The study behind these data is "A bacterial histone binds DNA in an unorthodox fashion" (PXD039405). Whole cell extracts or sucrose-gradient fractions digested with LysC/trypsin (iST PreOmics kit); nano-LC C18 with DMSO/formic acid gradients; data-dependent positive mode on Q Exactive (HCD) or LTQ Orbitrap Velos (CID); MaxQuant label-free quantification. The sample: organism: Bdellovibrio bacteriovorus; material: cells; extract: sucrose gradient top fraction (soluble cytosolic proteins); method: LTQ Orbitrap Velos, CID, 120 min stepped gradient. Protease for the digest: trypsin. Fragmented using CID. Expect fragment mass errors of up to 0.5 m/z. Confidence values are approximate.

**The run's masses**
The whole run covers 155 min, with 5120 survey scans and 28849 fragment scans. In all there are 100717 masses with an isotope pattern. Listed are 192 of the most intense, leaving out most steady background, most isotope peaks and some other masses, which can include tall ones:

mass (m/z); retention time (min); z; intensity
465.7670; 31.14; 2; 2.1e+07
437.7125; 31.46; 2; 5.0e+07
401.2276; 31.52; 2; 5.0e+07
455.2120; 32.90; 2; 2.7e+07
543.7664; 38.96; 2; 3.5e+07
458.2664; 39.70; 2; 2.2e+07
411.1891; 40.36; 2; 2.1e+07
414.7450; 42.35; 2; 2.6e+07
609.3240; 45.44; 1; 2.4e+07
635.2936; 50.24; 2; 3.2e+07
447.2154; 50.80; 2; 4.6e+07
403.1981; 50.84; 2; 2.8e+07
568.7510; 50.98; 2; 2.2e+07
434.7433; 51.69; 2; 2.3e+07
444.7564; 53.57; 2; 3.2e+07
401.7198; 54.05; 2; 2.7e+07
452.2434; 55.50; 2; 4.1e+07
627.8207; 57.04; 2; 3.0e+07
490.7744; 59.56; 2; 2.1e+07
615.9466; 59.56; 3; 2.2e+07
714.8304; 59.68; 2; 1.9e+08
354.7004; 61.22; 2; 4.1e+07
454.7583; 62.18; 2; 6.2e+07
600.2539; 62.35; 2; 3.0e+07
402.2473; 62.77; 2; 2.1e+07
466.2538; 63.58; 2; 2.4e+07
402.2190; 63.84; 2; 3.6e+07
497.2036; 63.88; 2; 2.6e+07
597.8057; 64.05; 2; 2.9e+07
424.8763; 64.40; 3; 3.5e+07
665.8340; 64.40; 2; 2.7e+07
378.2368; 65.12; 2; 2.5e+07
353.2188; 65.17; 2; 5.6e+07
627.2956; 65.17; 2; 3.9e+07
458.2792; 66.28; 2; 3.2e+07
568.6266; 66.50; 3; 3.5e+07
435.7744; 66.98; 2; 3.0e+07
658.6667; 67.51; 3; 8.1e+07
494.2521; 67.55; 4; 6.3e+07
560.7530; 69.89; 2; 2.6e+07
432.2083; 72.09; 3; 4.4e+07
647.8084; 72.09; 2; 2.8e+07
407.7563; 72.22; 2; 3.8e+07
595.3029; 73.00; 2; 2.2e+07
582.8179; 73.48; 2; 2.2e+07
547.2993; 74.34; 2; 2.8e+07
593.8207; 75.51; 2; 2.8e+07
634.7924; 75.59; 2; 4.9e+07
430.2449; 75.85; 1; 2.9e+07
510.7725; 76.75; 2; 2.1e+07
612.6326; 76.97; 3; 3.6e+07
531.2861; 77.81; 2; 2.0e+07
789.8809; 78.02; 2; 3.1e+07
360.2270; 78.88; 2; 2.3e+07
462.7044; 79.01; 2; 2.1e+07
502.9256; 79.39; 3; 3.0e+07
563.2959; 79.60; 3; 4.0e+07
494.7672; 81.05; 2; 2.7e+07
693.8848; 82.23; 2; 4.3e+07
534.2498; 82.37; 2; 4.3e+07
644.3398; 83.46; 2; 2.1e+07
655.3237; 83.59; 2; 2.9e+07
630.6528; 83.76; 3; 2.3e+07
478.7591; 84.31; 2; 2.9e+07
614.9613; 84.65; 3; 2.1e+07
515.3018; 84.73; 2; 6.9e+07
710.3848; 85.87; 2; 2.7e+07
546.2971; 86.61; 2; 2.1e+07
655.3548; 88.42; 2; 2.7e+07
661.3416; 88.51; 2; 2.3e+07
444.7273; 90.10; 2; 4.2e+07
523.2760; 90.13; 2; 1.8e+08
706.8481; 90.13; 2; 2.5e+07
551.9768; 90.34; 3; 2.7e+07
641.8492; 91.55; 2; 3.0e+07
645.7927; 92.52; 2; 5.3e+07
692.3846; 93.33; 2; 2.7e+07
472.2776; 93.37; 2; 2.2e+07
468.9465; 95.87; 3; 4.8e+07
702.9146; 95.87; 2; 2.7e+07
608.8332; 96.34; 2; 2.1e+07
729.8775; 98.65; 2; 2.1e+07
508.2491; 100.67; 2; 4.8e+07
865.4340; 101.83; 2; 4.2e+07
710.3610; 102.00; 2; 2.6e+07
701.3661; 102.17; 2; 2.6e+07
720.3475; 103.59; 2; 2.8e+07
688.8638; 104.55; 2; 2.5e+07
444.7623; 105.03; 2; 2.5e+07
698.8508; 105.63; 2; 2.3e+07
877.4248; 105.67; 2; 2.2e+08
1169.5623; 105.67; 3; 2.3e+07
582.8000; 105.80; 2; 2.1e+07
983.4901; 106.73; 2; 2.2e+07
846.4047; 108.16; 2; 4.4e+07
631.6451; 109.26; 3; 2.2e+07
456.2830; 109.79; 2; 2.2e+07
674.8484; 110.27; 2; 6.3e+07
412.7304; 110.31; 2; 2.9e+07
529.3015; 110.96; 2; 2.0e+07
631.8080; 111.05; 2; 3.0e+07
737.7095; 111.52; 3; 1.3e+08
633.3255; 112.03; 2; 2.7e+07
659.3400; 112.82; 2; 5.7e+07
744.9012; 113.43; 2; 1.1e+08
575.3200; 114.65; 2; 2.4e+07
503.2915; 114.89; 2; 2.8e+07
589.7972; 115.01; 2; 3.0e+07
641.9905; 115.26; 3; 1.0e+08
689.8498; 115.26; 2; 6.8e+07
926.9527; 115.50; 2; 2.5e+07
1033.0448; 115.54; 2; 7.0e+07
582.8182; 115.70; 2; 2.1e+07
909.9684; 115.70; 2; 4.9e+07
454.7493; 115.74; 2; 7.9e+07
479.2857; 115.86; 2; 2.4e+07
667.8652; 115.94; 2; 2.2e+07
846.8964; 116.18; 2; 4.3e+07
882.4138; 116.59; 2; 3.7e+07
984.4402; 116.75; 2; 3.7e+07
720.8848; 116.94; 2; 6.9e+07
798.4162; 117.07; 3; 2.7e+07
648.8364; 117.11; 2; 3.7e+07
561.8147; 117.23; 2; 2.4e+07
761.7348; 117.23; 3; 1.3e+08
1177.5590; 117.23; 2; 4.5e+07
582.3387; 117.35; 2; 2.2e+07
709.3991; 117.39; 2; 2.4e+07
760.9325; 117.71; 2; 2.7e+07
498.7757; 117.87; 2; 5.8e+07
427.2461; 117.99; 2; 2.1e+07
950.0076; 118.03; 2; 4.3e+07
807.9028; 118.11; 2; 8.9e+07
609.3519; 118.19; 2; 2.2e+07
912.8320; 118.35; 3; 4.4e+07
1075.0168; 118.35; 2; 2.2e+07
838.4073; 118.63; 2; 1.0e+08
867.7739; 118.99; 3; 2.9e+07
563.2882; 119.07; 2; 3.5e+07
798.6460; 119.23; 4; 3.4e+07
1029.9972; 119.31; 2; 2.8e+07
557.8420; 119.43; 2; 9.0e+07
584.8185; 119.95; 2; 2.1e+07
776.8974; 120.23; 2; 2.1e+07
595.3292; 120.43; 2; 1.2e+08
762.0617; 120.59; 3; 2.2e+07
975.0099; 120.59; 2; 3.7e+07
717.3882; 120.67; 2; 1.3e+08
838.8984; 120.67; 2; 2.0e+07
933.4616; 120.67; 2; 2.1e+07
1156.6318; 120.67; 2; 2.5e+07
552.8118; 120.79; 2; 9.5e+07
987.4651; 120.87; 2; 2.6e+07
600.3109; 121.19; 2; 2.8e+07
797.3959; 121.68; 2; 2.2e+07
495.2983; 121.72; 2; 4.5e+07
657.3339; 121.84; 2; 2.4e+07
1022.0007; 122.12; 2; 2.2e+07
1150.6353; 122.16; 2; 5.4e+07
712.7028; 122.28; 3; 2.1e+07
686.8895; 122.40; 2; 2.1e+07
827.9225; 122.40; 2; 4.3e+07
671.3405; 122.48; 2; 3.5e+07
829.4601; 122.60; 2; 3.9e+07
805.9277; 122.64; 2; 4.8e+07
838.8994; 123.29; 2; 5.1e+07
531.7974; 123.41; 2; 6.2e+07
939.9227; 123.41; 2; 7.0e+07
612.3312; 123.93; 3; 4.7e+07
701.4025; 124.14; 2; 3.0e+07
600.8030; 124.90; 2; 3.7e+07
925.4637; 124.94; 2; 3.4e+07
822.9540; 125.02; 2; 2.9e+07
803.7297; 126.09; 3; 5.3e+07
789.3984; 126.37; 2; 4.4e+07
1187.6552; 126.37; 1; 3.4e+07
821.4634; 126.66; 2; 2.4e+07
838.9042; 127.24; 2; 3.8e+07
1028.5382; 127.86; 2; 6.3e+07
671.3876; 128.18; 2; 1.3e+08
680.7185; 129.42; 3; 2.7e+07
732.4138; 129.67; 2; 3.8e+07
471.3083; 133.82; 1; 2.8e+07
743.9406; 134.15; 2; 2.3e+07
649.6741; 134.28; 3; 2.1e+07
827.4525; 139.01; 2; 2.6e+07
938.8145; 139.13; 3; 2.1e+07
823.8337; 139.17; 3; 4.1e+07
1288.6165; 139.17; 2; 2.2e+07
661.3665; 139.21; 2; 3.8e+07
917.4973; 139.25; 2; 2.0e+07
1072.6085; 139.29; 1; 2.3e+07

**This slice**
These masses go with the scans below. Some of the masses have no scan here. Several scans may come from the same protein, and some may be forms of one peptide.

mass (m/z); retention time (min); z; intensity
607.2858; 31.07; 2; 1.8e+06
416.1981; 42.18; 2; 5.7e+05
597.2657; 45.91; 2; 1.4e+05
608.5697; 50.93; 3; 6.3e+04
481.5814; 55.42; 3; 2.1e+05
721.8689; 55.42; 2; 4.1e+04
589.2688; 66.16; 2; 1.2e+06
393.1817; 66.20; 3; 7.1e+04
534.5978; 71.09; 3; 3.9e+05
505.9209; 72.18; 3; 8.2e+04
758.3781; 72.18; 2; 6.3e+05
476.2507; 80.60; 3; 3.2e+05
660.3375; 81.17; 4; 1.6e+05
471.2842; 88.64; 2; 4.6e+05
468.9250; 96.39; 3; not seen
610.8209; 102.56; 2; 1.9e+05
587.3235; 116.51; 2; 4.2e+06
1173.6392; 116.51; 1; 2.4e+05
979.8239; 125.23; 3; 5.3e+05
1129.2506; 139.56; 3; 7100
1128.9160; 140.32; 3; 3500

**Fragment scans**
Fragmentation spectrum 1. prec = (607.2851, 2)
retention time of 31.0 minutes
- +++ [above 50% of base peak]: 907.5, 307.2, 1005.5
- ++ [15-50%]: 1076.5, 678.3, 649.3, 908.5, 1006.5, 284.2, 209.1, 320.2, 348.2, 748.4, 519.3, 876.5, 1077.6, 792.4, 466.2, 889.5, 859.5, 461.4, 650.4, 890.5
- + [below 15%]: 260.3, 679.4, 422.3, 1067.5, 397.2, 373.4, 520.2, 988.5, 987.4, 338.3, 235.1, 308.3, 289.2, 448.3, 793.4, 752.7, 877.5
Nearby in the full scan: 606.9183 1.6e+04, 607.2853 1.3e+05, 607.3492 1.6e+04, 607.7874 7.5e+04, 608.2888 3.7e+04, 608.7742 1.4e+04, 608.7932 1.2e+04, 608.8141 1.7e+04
Peptide: HAEQVLNDC(cam)K - high, 99%
From: Uncharacterized protein (Bd2386, Q6MKK2)
Labelled peaks: {"907.5": "b8", "307.2": "y2", "1005.5": "y8", "1076.5": "y9", "678.3": "b6", "649.3": "y5", "908.5": "b8 13C", "1006.5": "y8 13C", "209.1": "b2", "320.2": "b3-H2O", "748.4": "y6", "519.3": "y4-NH3", "876.5": "y7", "1077.6": "y9 13C", "792.4": "b7", "466.2": "b4", "889.5": "b8-H2O", "859.5": "y7-NH3", "650.4": "y5 13C", "679.4": "b6 13C", "422.3": "y3", "1067.5": "b9", "520.2": "y4-NH3 13C", "988.5": "y8-NH3", "987.4": "y8-H2O", "338.3": "b3", "289.2": "y2-H2O", "448.3": "b4-H2O", "793.4": "b7 13C", "877.5": "y7 13C"}

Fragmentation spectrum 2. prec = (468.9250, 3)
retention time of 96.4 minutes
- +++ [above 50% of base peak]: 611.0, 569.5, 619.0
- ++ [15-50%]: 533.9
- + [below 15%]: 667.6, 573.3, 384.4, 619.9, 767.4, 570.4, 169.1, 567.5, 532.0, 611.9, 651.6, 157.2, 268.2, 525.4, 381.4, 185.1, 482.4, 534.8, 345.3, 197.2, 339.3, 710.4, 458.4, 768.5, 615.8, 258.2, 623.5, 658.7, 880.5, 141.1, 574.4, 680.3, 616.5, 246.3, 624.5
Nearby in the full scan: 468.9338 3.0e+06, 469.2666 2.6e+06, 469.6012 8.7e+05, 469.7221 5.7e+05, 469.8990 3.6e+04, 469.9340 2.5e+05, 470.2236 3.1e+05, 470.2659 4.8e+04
Peptide: APVAWIGHDLVAR - fairly high, 90%
From: Uncharacterized protein (Bd2386, Q6MKK2)
Labelled peaks: {"569.5": "y10++", "619.0": "y11++", "533.9": "y9++", "667.6": "y12++", "573.3": "y5", "384.4": "y7++", "767.4": "y7", "169.1": "b2", "157.2": "y1-H2O", "268.2": "b3", "525.4": "b5", "710.4": "y6", "768.5": "y7 13C", "574.4": "y5 13C"}

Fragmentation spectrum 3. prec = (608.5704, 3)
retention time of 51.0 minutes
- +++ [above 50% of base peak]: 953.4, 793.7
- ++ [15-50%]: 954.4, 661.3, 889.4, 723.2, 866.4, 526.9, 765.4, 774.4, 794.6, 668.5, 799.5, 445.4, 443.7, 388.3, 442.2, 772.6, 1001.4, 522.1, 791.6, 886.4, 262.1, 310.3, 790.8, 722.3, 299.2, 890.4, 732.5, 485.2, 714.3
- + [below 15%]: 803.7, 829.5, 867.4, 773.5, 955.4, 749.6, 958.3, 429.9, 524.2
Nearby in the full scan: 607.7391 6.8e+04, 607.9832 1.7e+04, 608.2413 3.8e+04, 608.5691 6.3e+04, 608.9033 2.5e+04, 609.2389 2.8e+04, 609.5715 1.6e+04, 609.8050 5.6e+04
Peptide: unidentified

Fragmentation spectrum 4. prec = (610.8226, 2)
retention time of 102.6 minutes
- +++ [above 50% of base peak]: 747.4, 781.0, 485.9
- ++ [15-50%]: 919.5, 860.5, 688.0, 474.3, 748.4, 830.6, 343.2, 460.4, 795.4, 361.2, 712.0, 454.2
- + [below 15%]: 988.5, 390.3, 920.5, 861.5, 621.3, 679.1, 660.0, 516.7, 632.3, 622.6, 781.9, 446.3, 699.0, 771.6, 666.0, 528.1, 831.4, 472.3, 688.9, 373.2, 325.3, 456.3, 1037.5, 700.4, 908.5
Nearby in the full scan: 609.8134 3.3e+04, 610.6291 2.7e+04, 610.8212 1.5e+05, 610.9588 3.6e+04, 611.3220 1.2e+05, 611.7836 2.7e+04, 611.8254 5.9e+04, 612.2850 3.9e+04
Peptide: MTQLFPLNEK - high, 99%
From: Uncharacterized protein (Bd2386, Q6MKK2)
Labelled peaks: {"747.4": "y6", "485.9": "y8-H2O++", "860.5": "y7", "474.3": "b4", "748.4": "y6 13C", "343.2": "b3-H2O", "361.2": "b3", "988.5": "y8", "390.3": "y3", "861.5": "y7 13C", "621.3": "b5", "446.3": "a4", "831.4": "b7", "373.2": "y3-NH3", "456.3": "b4-H2O", "700.4": "b6-H2O"}

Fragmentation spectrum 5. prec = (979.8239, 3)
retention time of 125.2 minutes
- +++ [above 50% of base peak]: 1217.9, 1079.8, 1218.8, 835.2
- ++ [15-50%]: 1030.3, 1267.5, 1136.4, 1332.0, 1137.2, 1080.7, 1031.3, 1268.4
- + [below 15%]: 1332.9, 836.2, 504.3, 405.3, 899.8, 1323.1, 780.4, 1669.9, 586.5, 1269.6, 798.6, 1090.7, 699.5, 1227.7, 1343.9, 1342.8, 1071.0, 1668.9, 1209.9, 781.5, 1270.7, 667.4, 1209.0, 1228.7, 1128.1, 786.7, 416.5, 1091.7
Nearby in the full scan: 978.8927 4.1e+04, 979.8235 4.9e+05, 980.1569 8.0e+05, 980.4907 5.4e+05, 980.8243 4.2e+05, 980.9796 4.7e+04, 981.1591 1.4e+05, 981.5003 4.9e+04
Peptide: M(ox)QEVYIVDQFPQTDHYEVLGLLQR - high, 99%
From: Uncharacterized RNA methyltransferase Bd2056 (Bd2056, Q6MLF5)
Labelled peaks: {"1217.9": "y20++", "1079.8": "y18++", "835.2": "y14++", "1030.3": "y17++", "1267.5": "y21++", "1136.4": "y19++", "1332.0": "y22++", "504.3": "b4", "405.3": "b3", "780.4": "b6", "586.5": "y5", "798.6": "y7", "1090.7": "y9", "699.5": "y6", "1227.7": "y10", "1343.9": "y11 13C", "1342.8": "y11", "1668.9": "y14", "781.5": "b6 13C", "667.4": "b5", "1228.7": "y10 13C", "786.7": "y13++", "416.5": "y3", "1091.7": "y9 13C"}

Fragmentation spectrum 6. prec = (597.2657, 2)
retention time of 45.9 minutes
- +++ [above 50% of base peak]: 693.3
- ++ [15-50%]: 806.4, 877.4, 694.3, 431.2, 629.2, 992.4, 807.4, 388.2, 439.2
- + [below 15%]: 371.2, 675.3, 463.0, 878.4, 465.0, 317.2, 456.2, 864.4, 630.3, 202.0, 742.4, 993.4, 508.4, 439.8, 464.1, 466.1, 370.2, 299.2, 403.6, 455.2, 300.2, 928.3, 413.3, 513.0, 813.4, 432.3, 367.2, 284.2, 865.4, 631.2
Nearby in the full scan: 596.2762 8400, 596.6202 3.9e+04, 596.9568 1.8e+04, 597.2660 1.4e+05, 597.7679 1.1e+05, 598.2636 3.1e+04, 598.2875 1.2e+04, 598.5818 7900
Peptide: NSDALFDM(ox)HK - high, 99%
From: Uncharacterized protein (Bd2386, Q6MKK2)
Labelled peaks: {"693.3": "y5", "806.4": "y6", "877.4": "y7", "694.3": "y5 13C", "431.2": "y3", "992.4": "y8", "807.4": "y6 13C", "388.2": "b4", "439.2": "y7++", "371.2": "b4-NH3", "675.3": "y5-H2O", "878.4": "y7 13C", "317.2": "b3", "202.0": "b2", "993.4": "y8 13C", "370.2": "b4-H2O", "299.2": "b3-H2O", "403.6": "y6++", "413.3": "y3-H2O", "432.3": "y3 13C", "284.2": "y2"}

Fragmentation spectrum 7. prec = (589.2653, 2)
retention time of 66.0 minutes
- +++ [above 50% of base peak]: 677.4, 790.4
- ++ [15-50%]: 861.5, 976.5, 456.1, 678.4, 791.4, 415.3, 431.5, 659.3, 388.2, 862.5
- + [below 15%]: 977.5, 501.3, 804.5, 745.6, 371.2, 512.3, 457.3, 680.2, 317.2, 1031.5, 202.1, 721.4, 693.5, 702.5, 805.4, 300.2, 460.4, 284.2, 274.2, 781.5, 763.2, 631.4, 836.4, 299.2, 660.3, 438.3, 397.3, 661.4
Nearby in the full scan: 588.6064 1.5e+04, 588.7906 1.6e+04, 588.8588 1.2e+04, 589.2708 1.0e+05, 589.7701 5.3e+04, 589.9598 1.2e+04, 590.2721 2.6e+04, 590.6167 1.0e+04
Against scan 6, this peptide measures about 16.00 Da lighter. Recurring here: scan 6's b2, b3, b4 and y2. Shifted by that mass, divided by the ion's charge: scan 6's y3 to 415.3, y5 to 677.4, y6 to 790.4, y7 to 861.5, y7++ to 431.5.
Peptide: NSDALFDMHK - fairly high, 90%
From: Uncharacterized protein (Bd2386, Q6MKK2)
Labelled peaks: {"677.4": "y5", "790.4": "y6", "861.5": "y7", "976.5": "y8", "678.4": "y5 13C", "791.4": "y6 13C", "415.3": "y3", "431.5": "y7++", "659.3": "y5-H2O", "388.2": "b4", "862.5": "y7 13C", "977.5": "y8 13C", "501.3": "b5", "371.2": "b4-NH3", "512.3": "y4-H2O", "317.2": "b3", "1031.5": "b9", "202.1": "b2", "300.2": "b3-NH3", "284.2": "y2", "763.2": "b7", "631.4": "b6-NH3", "299.2": "b3-H2O", "397.3": "y3-H2O"}

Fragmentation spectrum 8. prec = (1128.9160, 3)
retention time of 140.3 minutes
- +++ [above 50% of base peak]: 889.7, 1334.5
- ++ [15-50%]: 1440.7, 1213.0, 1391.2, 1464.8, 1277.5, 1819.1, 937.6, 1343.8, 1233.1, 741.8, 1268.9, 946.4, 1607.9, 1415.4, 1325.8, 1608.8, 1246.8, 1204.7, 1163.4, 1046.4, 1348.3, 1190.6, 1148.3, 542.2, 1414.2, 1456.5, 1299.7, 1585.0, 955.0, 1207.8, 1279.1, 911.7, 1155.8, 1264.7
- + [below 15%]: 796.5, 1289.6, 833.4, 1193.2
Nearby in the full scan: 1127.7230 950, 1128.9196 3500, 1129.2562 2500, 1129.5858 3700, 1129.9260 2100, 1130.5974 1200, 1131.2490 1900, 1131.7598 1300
Peptide: NTELFLNELEQYIPAGANVLFAHLMAGGVPR - fairly high, 90%
From: Uncharacterized protein (Bd2386, Q6MKK2)
Labelled peaks: {"889.7": "y18++", "1334.5": "y25++", "1213.0": "y23++", "1391.2": "y26++", "1277.5": "y24++", "937.6": "y9", "741.8": "y14++", "1268.9": "y12 or y24-NH3++", "946.4": "y19++", "1607.9": "b13", "1415.4": "b25++", "1608.8": "b13 13C", "1155.8": "y11"}

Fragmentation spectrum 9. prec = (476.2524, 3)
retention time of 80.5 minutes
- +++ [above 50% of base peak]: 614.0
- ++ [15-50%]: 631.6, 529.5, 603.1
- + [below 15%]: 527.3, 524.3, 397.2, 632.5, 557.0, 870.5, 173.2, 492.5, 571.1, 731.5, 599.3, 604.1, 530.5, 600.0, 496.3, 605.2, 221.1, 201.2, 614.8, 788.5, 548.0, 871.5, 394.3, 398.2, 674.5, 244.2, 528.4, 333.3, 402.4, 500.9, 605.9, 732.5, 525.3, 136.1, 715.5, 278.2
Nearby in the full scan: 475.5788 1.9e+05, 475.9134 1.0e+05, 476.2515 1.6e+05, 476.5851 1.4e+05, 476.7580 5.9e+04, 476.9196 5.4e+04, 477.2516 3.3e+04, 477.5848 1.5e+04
Peptide: SLNELPASMSHLK - medium, 75%; or something else - very low, 25%
From: Uncharacterized RNA methyltransferase Bd2056 (Bd2056, Q6MLF5), if the peptide is right
Labelled peaks: {"614.0": "y11++", "397.2": "y3", "557.0": "y10++", "870.5": "y8", "173.2": "a2", "492.5": "y9++", "201.2": "b2", "871.5": "y8 13C", "398.2": "y3 13C"}

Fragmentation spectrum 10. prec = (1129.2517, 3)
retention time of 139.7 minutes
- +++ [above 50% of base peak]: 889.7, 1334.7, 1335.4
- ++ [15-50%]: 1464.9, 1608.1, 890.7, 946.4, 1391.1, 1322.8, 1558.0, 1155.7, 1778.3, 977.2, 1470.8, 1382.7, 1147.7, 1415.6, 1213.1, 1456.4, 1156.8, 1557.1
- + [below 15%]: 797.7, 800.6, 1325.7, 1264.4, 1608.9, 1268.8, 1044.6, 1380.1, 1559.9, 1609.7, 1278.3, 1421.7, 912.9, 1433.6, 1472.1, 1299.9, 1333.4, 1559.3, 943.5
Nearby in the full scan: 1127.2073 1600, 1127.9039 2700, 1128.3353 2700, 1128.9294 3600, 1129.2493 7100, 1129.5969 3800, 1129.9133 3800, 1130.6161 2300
Peptide: NTELFLNELEQ(deam)YIPAGANVLFAHLMAGGVPR - very low, 35%; or NTELFLNELEQYIPAGAN(deam)VLFAHLMAGGVPR - very low, 35%; or NTELFLN(deam)ELEQYIPAGANVLFAHLMAGGVPR - very low, 5%; or something else - very low, 25%
These differ only in where the modification sits.
From: Uncharacterized protein (Bd2386, Q6MKK2), if the peptide is right
Labelled peaks (best match): {"889.7": "y18++", "1334.7": "y25++", "1464.9": "y27++", "946.4": "y19++", "1558.0": "b29++", "1155.7": "y11", "977.2": "y27+++", "1470.8": "b27-H2O++", "1147.7": "y22-H2O++", "1213.1": "y23++", "800.6": "y8", "1268.8": "y12", "943.5": "b8-H2O"}

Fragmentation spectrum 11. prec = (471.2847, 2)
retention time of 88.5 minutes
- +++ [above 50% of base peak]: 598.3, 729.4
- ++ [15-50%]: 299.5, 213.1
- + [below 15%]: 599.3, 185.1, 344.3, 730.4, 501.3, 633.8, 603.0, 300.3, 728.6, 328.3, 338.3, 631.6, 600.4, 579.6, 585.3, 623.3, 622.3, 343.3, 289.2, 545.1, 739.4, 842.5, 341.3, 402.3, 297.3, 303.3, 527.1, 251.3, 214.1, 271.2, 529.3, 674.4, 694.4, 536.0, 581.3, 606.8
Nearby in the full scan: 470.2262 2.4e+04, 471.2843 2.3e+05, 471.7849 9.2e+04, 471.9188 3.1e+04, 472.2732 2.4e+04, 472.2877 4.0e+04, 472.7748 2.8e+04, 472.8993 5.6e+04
Peptide: VIMPVLNR - high, 99%
From: Uncharacterized protein (Bd2386, Q6MKK2)
Labelled peaks: {"598.3": "y5", "729.4": "y6", "299.5": "y5++", "213.1": "b2", "599.3": "y5 13C", "185.1": "a2", "344.3": "b3", "730.4": "y6 13C", "501.3": "y4"}

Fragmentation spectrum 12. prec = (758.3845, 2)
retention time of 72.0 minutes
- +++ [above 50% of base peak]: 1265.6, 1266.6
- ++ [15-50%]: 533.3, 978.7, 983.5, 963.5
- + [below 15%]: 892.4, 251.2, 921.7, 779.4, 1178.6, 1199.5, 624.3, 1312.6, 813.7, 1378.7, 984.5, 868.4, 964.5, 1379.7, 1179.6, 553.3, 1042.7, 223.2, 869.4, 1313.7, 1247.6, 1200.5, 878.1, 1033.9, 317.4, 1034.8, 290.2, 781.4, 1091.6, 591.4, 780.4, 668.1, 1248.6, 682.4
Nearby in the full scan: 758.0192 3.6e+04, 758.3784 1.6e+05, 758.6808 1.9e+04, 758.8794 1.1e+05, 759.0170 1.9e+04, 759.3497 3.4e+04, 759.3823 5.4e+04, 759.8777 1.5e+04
Peptide: HISSQALMDSEIGK - fairly high, 90%
From: Uncharacterized protein (Bd2386, Q6MKK2)
Labelled peaks: {"1265.6": "y12", "1266.6": "y12 13C", "533.3": "y5", "983.5": "b9", "963.5": "y9", "892.4": "y8", "251.2": "b2", "779.4": "y7", "1178.6": "y11", "1199.5": "b11", "624.3": "b6", "1312.6": "b12", "1378.7": "y13", "984.5": "b9 13C", "868.4": "b8", "964.5": "y9 13C", "1379.7": "y13 13C", "1179.6": "y11 13C", "553.3": "b5", "223.2": "a2", "1313.7": "b12 13C", "1247.6": "y12-H2O", "1200.5": "b11 13C", "317.4": "y3", "1091.6": "y10", "780.4": "y7 13C"}

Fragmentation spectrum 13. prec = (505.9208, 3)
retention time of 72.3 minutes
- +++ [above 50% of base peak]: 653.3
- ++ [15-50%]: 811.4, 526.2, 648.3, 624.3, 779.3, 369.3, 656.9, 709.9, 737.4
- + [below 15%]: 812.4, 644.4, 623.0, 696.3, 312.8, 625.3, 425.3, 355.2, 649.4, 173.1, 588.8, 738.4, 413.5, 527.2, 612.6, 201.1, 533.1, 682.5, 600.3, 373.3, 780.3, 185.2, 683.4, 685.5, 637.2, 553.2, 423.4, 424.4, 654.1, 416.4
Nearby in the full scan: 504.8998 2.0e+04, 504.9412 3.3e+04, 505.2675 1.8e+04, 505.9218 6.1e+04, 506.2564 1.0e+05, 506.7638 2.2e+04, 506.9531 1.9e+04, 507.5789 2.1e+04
The same neutral mass as scan 12, in a different charge state and at about the same time. The peaks in common include that scan's b5, b6, y5 and y7.
Peptide: HISSQALMDSEIGK - high, 99%
From: Uncharacterized protein (Bd2386, Q6MKK2)
Labelled peaks: {"648.3": "y6", "624.3": "b6", "779.3": "y7", "369.3": "b7++", "656.9": "b12++", "737.4": "b7", "312.8": "b6++", "625.3": "b6 13C", "425.3": "b4", "649.4": "y6 13C", "738.4": "b7 13C", "533.1": "y5", "600.3": "b11++", "780.3": "y7 13C", "685.5": "b13++", "553.2": "b5"}

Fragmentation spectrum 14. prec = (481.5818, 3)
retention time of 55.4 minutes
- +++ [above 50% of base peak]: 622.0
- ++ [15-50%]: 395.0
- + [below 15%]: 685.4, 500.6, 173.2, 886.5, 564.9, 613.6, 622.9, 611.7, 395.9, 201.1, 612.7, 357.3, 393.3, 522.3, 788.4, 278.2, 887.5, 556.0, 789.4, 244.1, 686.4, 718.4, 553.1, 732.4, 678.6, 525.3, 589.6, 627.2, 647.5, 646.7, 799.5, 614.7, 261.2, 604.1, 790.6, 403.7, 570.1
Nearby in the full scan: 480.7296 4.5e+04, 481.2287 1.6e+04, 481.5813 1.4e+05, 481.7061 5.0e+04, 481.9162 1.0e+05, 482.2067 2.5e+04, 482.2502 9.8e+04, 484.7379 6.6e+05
Peptide: SLNELPASM(ox)SHLK - high, 99%
From: Uncharacterized RNA methyltransferase Bd2056 (Bd2056, Q6MLF5)
Labelled peaks: {"622.0": "y11++", "395.0": "y7++", "500.6": "y9++", "173.2": "a2", "886.5": "y8", "564.9": "y10++", "201.1": "b2", "887.5": "y8 13C", "556.0": "y10-H2O++", "718.4": "y6"}

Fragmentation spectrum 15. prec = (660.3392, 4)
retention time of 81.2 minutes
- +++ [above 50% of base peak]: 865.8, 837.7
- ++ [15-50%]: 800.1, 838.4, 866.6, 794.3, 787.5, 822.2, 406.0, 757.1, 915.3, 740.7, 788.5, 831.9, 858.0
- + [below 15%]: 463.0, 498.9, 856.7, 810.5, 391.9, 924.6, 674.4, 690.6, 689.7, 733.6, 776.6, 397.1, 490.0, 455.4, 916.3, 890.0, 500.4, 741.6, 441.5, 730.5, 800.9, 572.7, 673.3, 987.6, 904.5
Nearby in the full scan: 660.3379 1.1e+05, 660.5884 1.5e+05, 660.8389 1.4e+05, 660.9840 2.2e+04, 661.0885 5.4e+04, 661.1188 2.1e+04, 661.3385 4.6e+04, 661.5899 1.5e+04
Peptide: KLEASGSHVSYTAYGYHGTEVLIR - high, 99%
From: Uncharacterized protein (Bd2386, Q6MKK2)
Labelled peaks: {"865.8": "y15++", "837.7": "y23+++", "800.1": "y22+++", "787.5": "y7", "822.2": "y14++", "406.0": "b8++", "757.1": "y21+++", "915.3": "y16++", "740.7": "y13++", "788.5": "y7 13C", "858.0": "b16++", "463.0": "y8++", "498.9": "b10++", "856.7": "y15-H2O++", "810.5": "b8", "924.6": "y8", "776.6": "b15++", "455.4": "b9++", "500.4": "y4", "730.5": "y6", "673.3": "b7"}

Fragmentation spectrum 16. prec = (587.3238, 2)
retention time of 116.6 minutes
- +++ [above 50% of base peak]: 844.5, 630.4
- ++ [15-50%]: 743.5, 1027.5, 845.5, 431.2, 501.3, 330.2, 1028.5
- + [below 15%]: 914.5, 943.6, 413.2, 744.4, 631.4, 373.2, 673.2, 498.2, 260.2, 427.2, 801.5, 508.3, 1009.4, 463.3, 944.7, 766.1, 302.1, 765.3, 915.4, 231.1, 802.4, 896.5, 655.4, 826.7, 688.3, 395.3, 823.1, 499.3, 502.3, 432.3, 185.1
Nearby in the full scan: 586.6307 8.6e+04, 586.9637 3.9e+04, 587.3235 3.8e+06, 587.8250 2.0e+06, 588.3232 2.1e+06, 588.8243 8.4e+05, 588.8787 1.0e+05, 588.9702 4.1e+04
Peptide: DDVTLEQIIK - high, 99%
From: Uncharacterized protein (Bd2386, Q6MKK2)
Labelled peaks: {"844.5": "y7", "630.4": "y5", "743.5": "y6", "1027.5": "b9", "845.5": "y7 13C", "431.2": "b4", "501.3": "y4", "330.2": "b3", "1028.5": "b9 13C", "914.5": "b8", "943.6": "y8", "413.2": "b4-H2O", "744.4": "y6 13C", "631.4": "y5 13C", "373.2": "y3", "673.2": "b6", "260.2": "y2", "1009.4": "b9-H2O", "463.3": "y8-H2O++", "944.7": "y8 13C", "302.1": "a3", "915.4": "b8 13C", "231.1": "b2", "896.5": "b8-H2O", "655.4": "b6-H2O", "502.3": "y4 13C", "432.3": "b4 13C"}

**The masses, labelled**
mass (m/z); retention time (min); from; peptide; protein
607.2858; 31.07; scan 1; HAEQVLNDC(cam)K; Uncharacterized protein (Q6MKK2)
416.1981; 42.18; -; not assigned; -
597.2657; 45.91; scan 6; NSDALFDM(ox)HK; Uncharacterized protein (Q6MKK2)
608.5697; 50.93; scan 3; not assigned; -
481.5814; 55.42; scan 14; SLNELPASM(ox)SHLK; Bd2056
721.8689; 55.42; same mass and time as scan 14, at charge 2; SLNELPASM(ox)SHLK; Bd2056
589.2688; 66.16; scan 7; NSDALFDMHK; Uncharacterized protein (Q6MKK2)
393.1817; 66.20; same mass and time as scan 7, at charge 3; NSDALFDMHK; Uncharacterized protein (Q6MKK2)
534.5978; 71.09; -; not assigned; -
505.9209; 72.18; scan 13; HISSQALMDSEIGK; Uncharacterized protein (Q6MKK2)
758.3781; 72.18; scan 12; HISSQALMDSEIGK; Uncharacterized protein (Q6MKK2)
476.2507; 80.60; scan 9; SLNELPASMSHLK (uncertain); Bd2056, if the peptide is right
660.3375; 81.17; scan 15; KLEASGSHVSYTAYGYHGTEVLIR; Uncharacterized protein (Q6MKK2)
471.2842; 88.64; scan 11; VIMPVLNR; Uncharacterized protein (Q6MKK2)
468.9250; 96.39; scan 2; APVAWIGHDLVAR; Uncharacterized protein (Q6MKK2)
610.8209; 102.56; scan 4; MTQLFPLNEK; Uncharacterized protein (Q6MKK2)
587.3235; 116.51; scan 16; DDVTLEQIIK; Uncharacterized protein (Q6MKK2)
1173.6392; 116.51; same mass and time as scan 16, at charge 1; DDVTLEQIIK; Uncharacterized protein (Q6MKK2)
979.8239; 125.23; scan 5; M(ox)QEVYIVDQFPQTDHYEVLGLLQR; Bd2056
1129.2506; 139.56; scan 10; NTELFLNELEQ(deam)YIPAGANVLFAHLMAGGVPR (only a guess); Uncharacterized protein (Q6MKK2), if the peptide is right
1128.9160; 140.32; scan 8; NTELFLNELEQYIPAGANVLFAHLMAGGVPR; Uncharacterized protein (Q6MKK2)

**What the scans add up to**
- Scans 1, 2, 4, 6, 7, 8, 11, 12, 13, 15 and 16: 9 peptides of Uncharacterized protein (Bd2386, Q6MKK2). These scans cover residues 1-10, 133-163, 166-173, 182-195, 222-245, 318-327, 332-341, 376-385 and 416-428 of its 430 residues. Scan 10 may belong here too.
- Scans 5 and 14: 2 peptides of Uncharacterized RNA methyltransferase Bd2056 (Bd2056, Q6MLF5). These scans cover residues 274-286 and 362-385 of its 388 residues. Scan 9 may belong here too.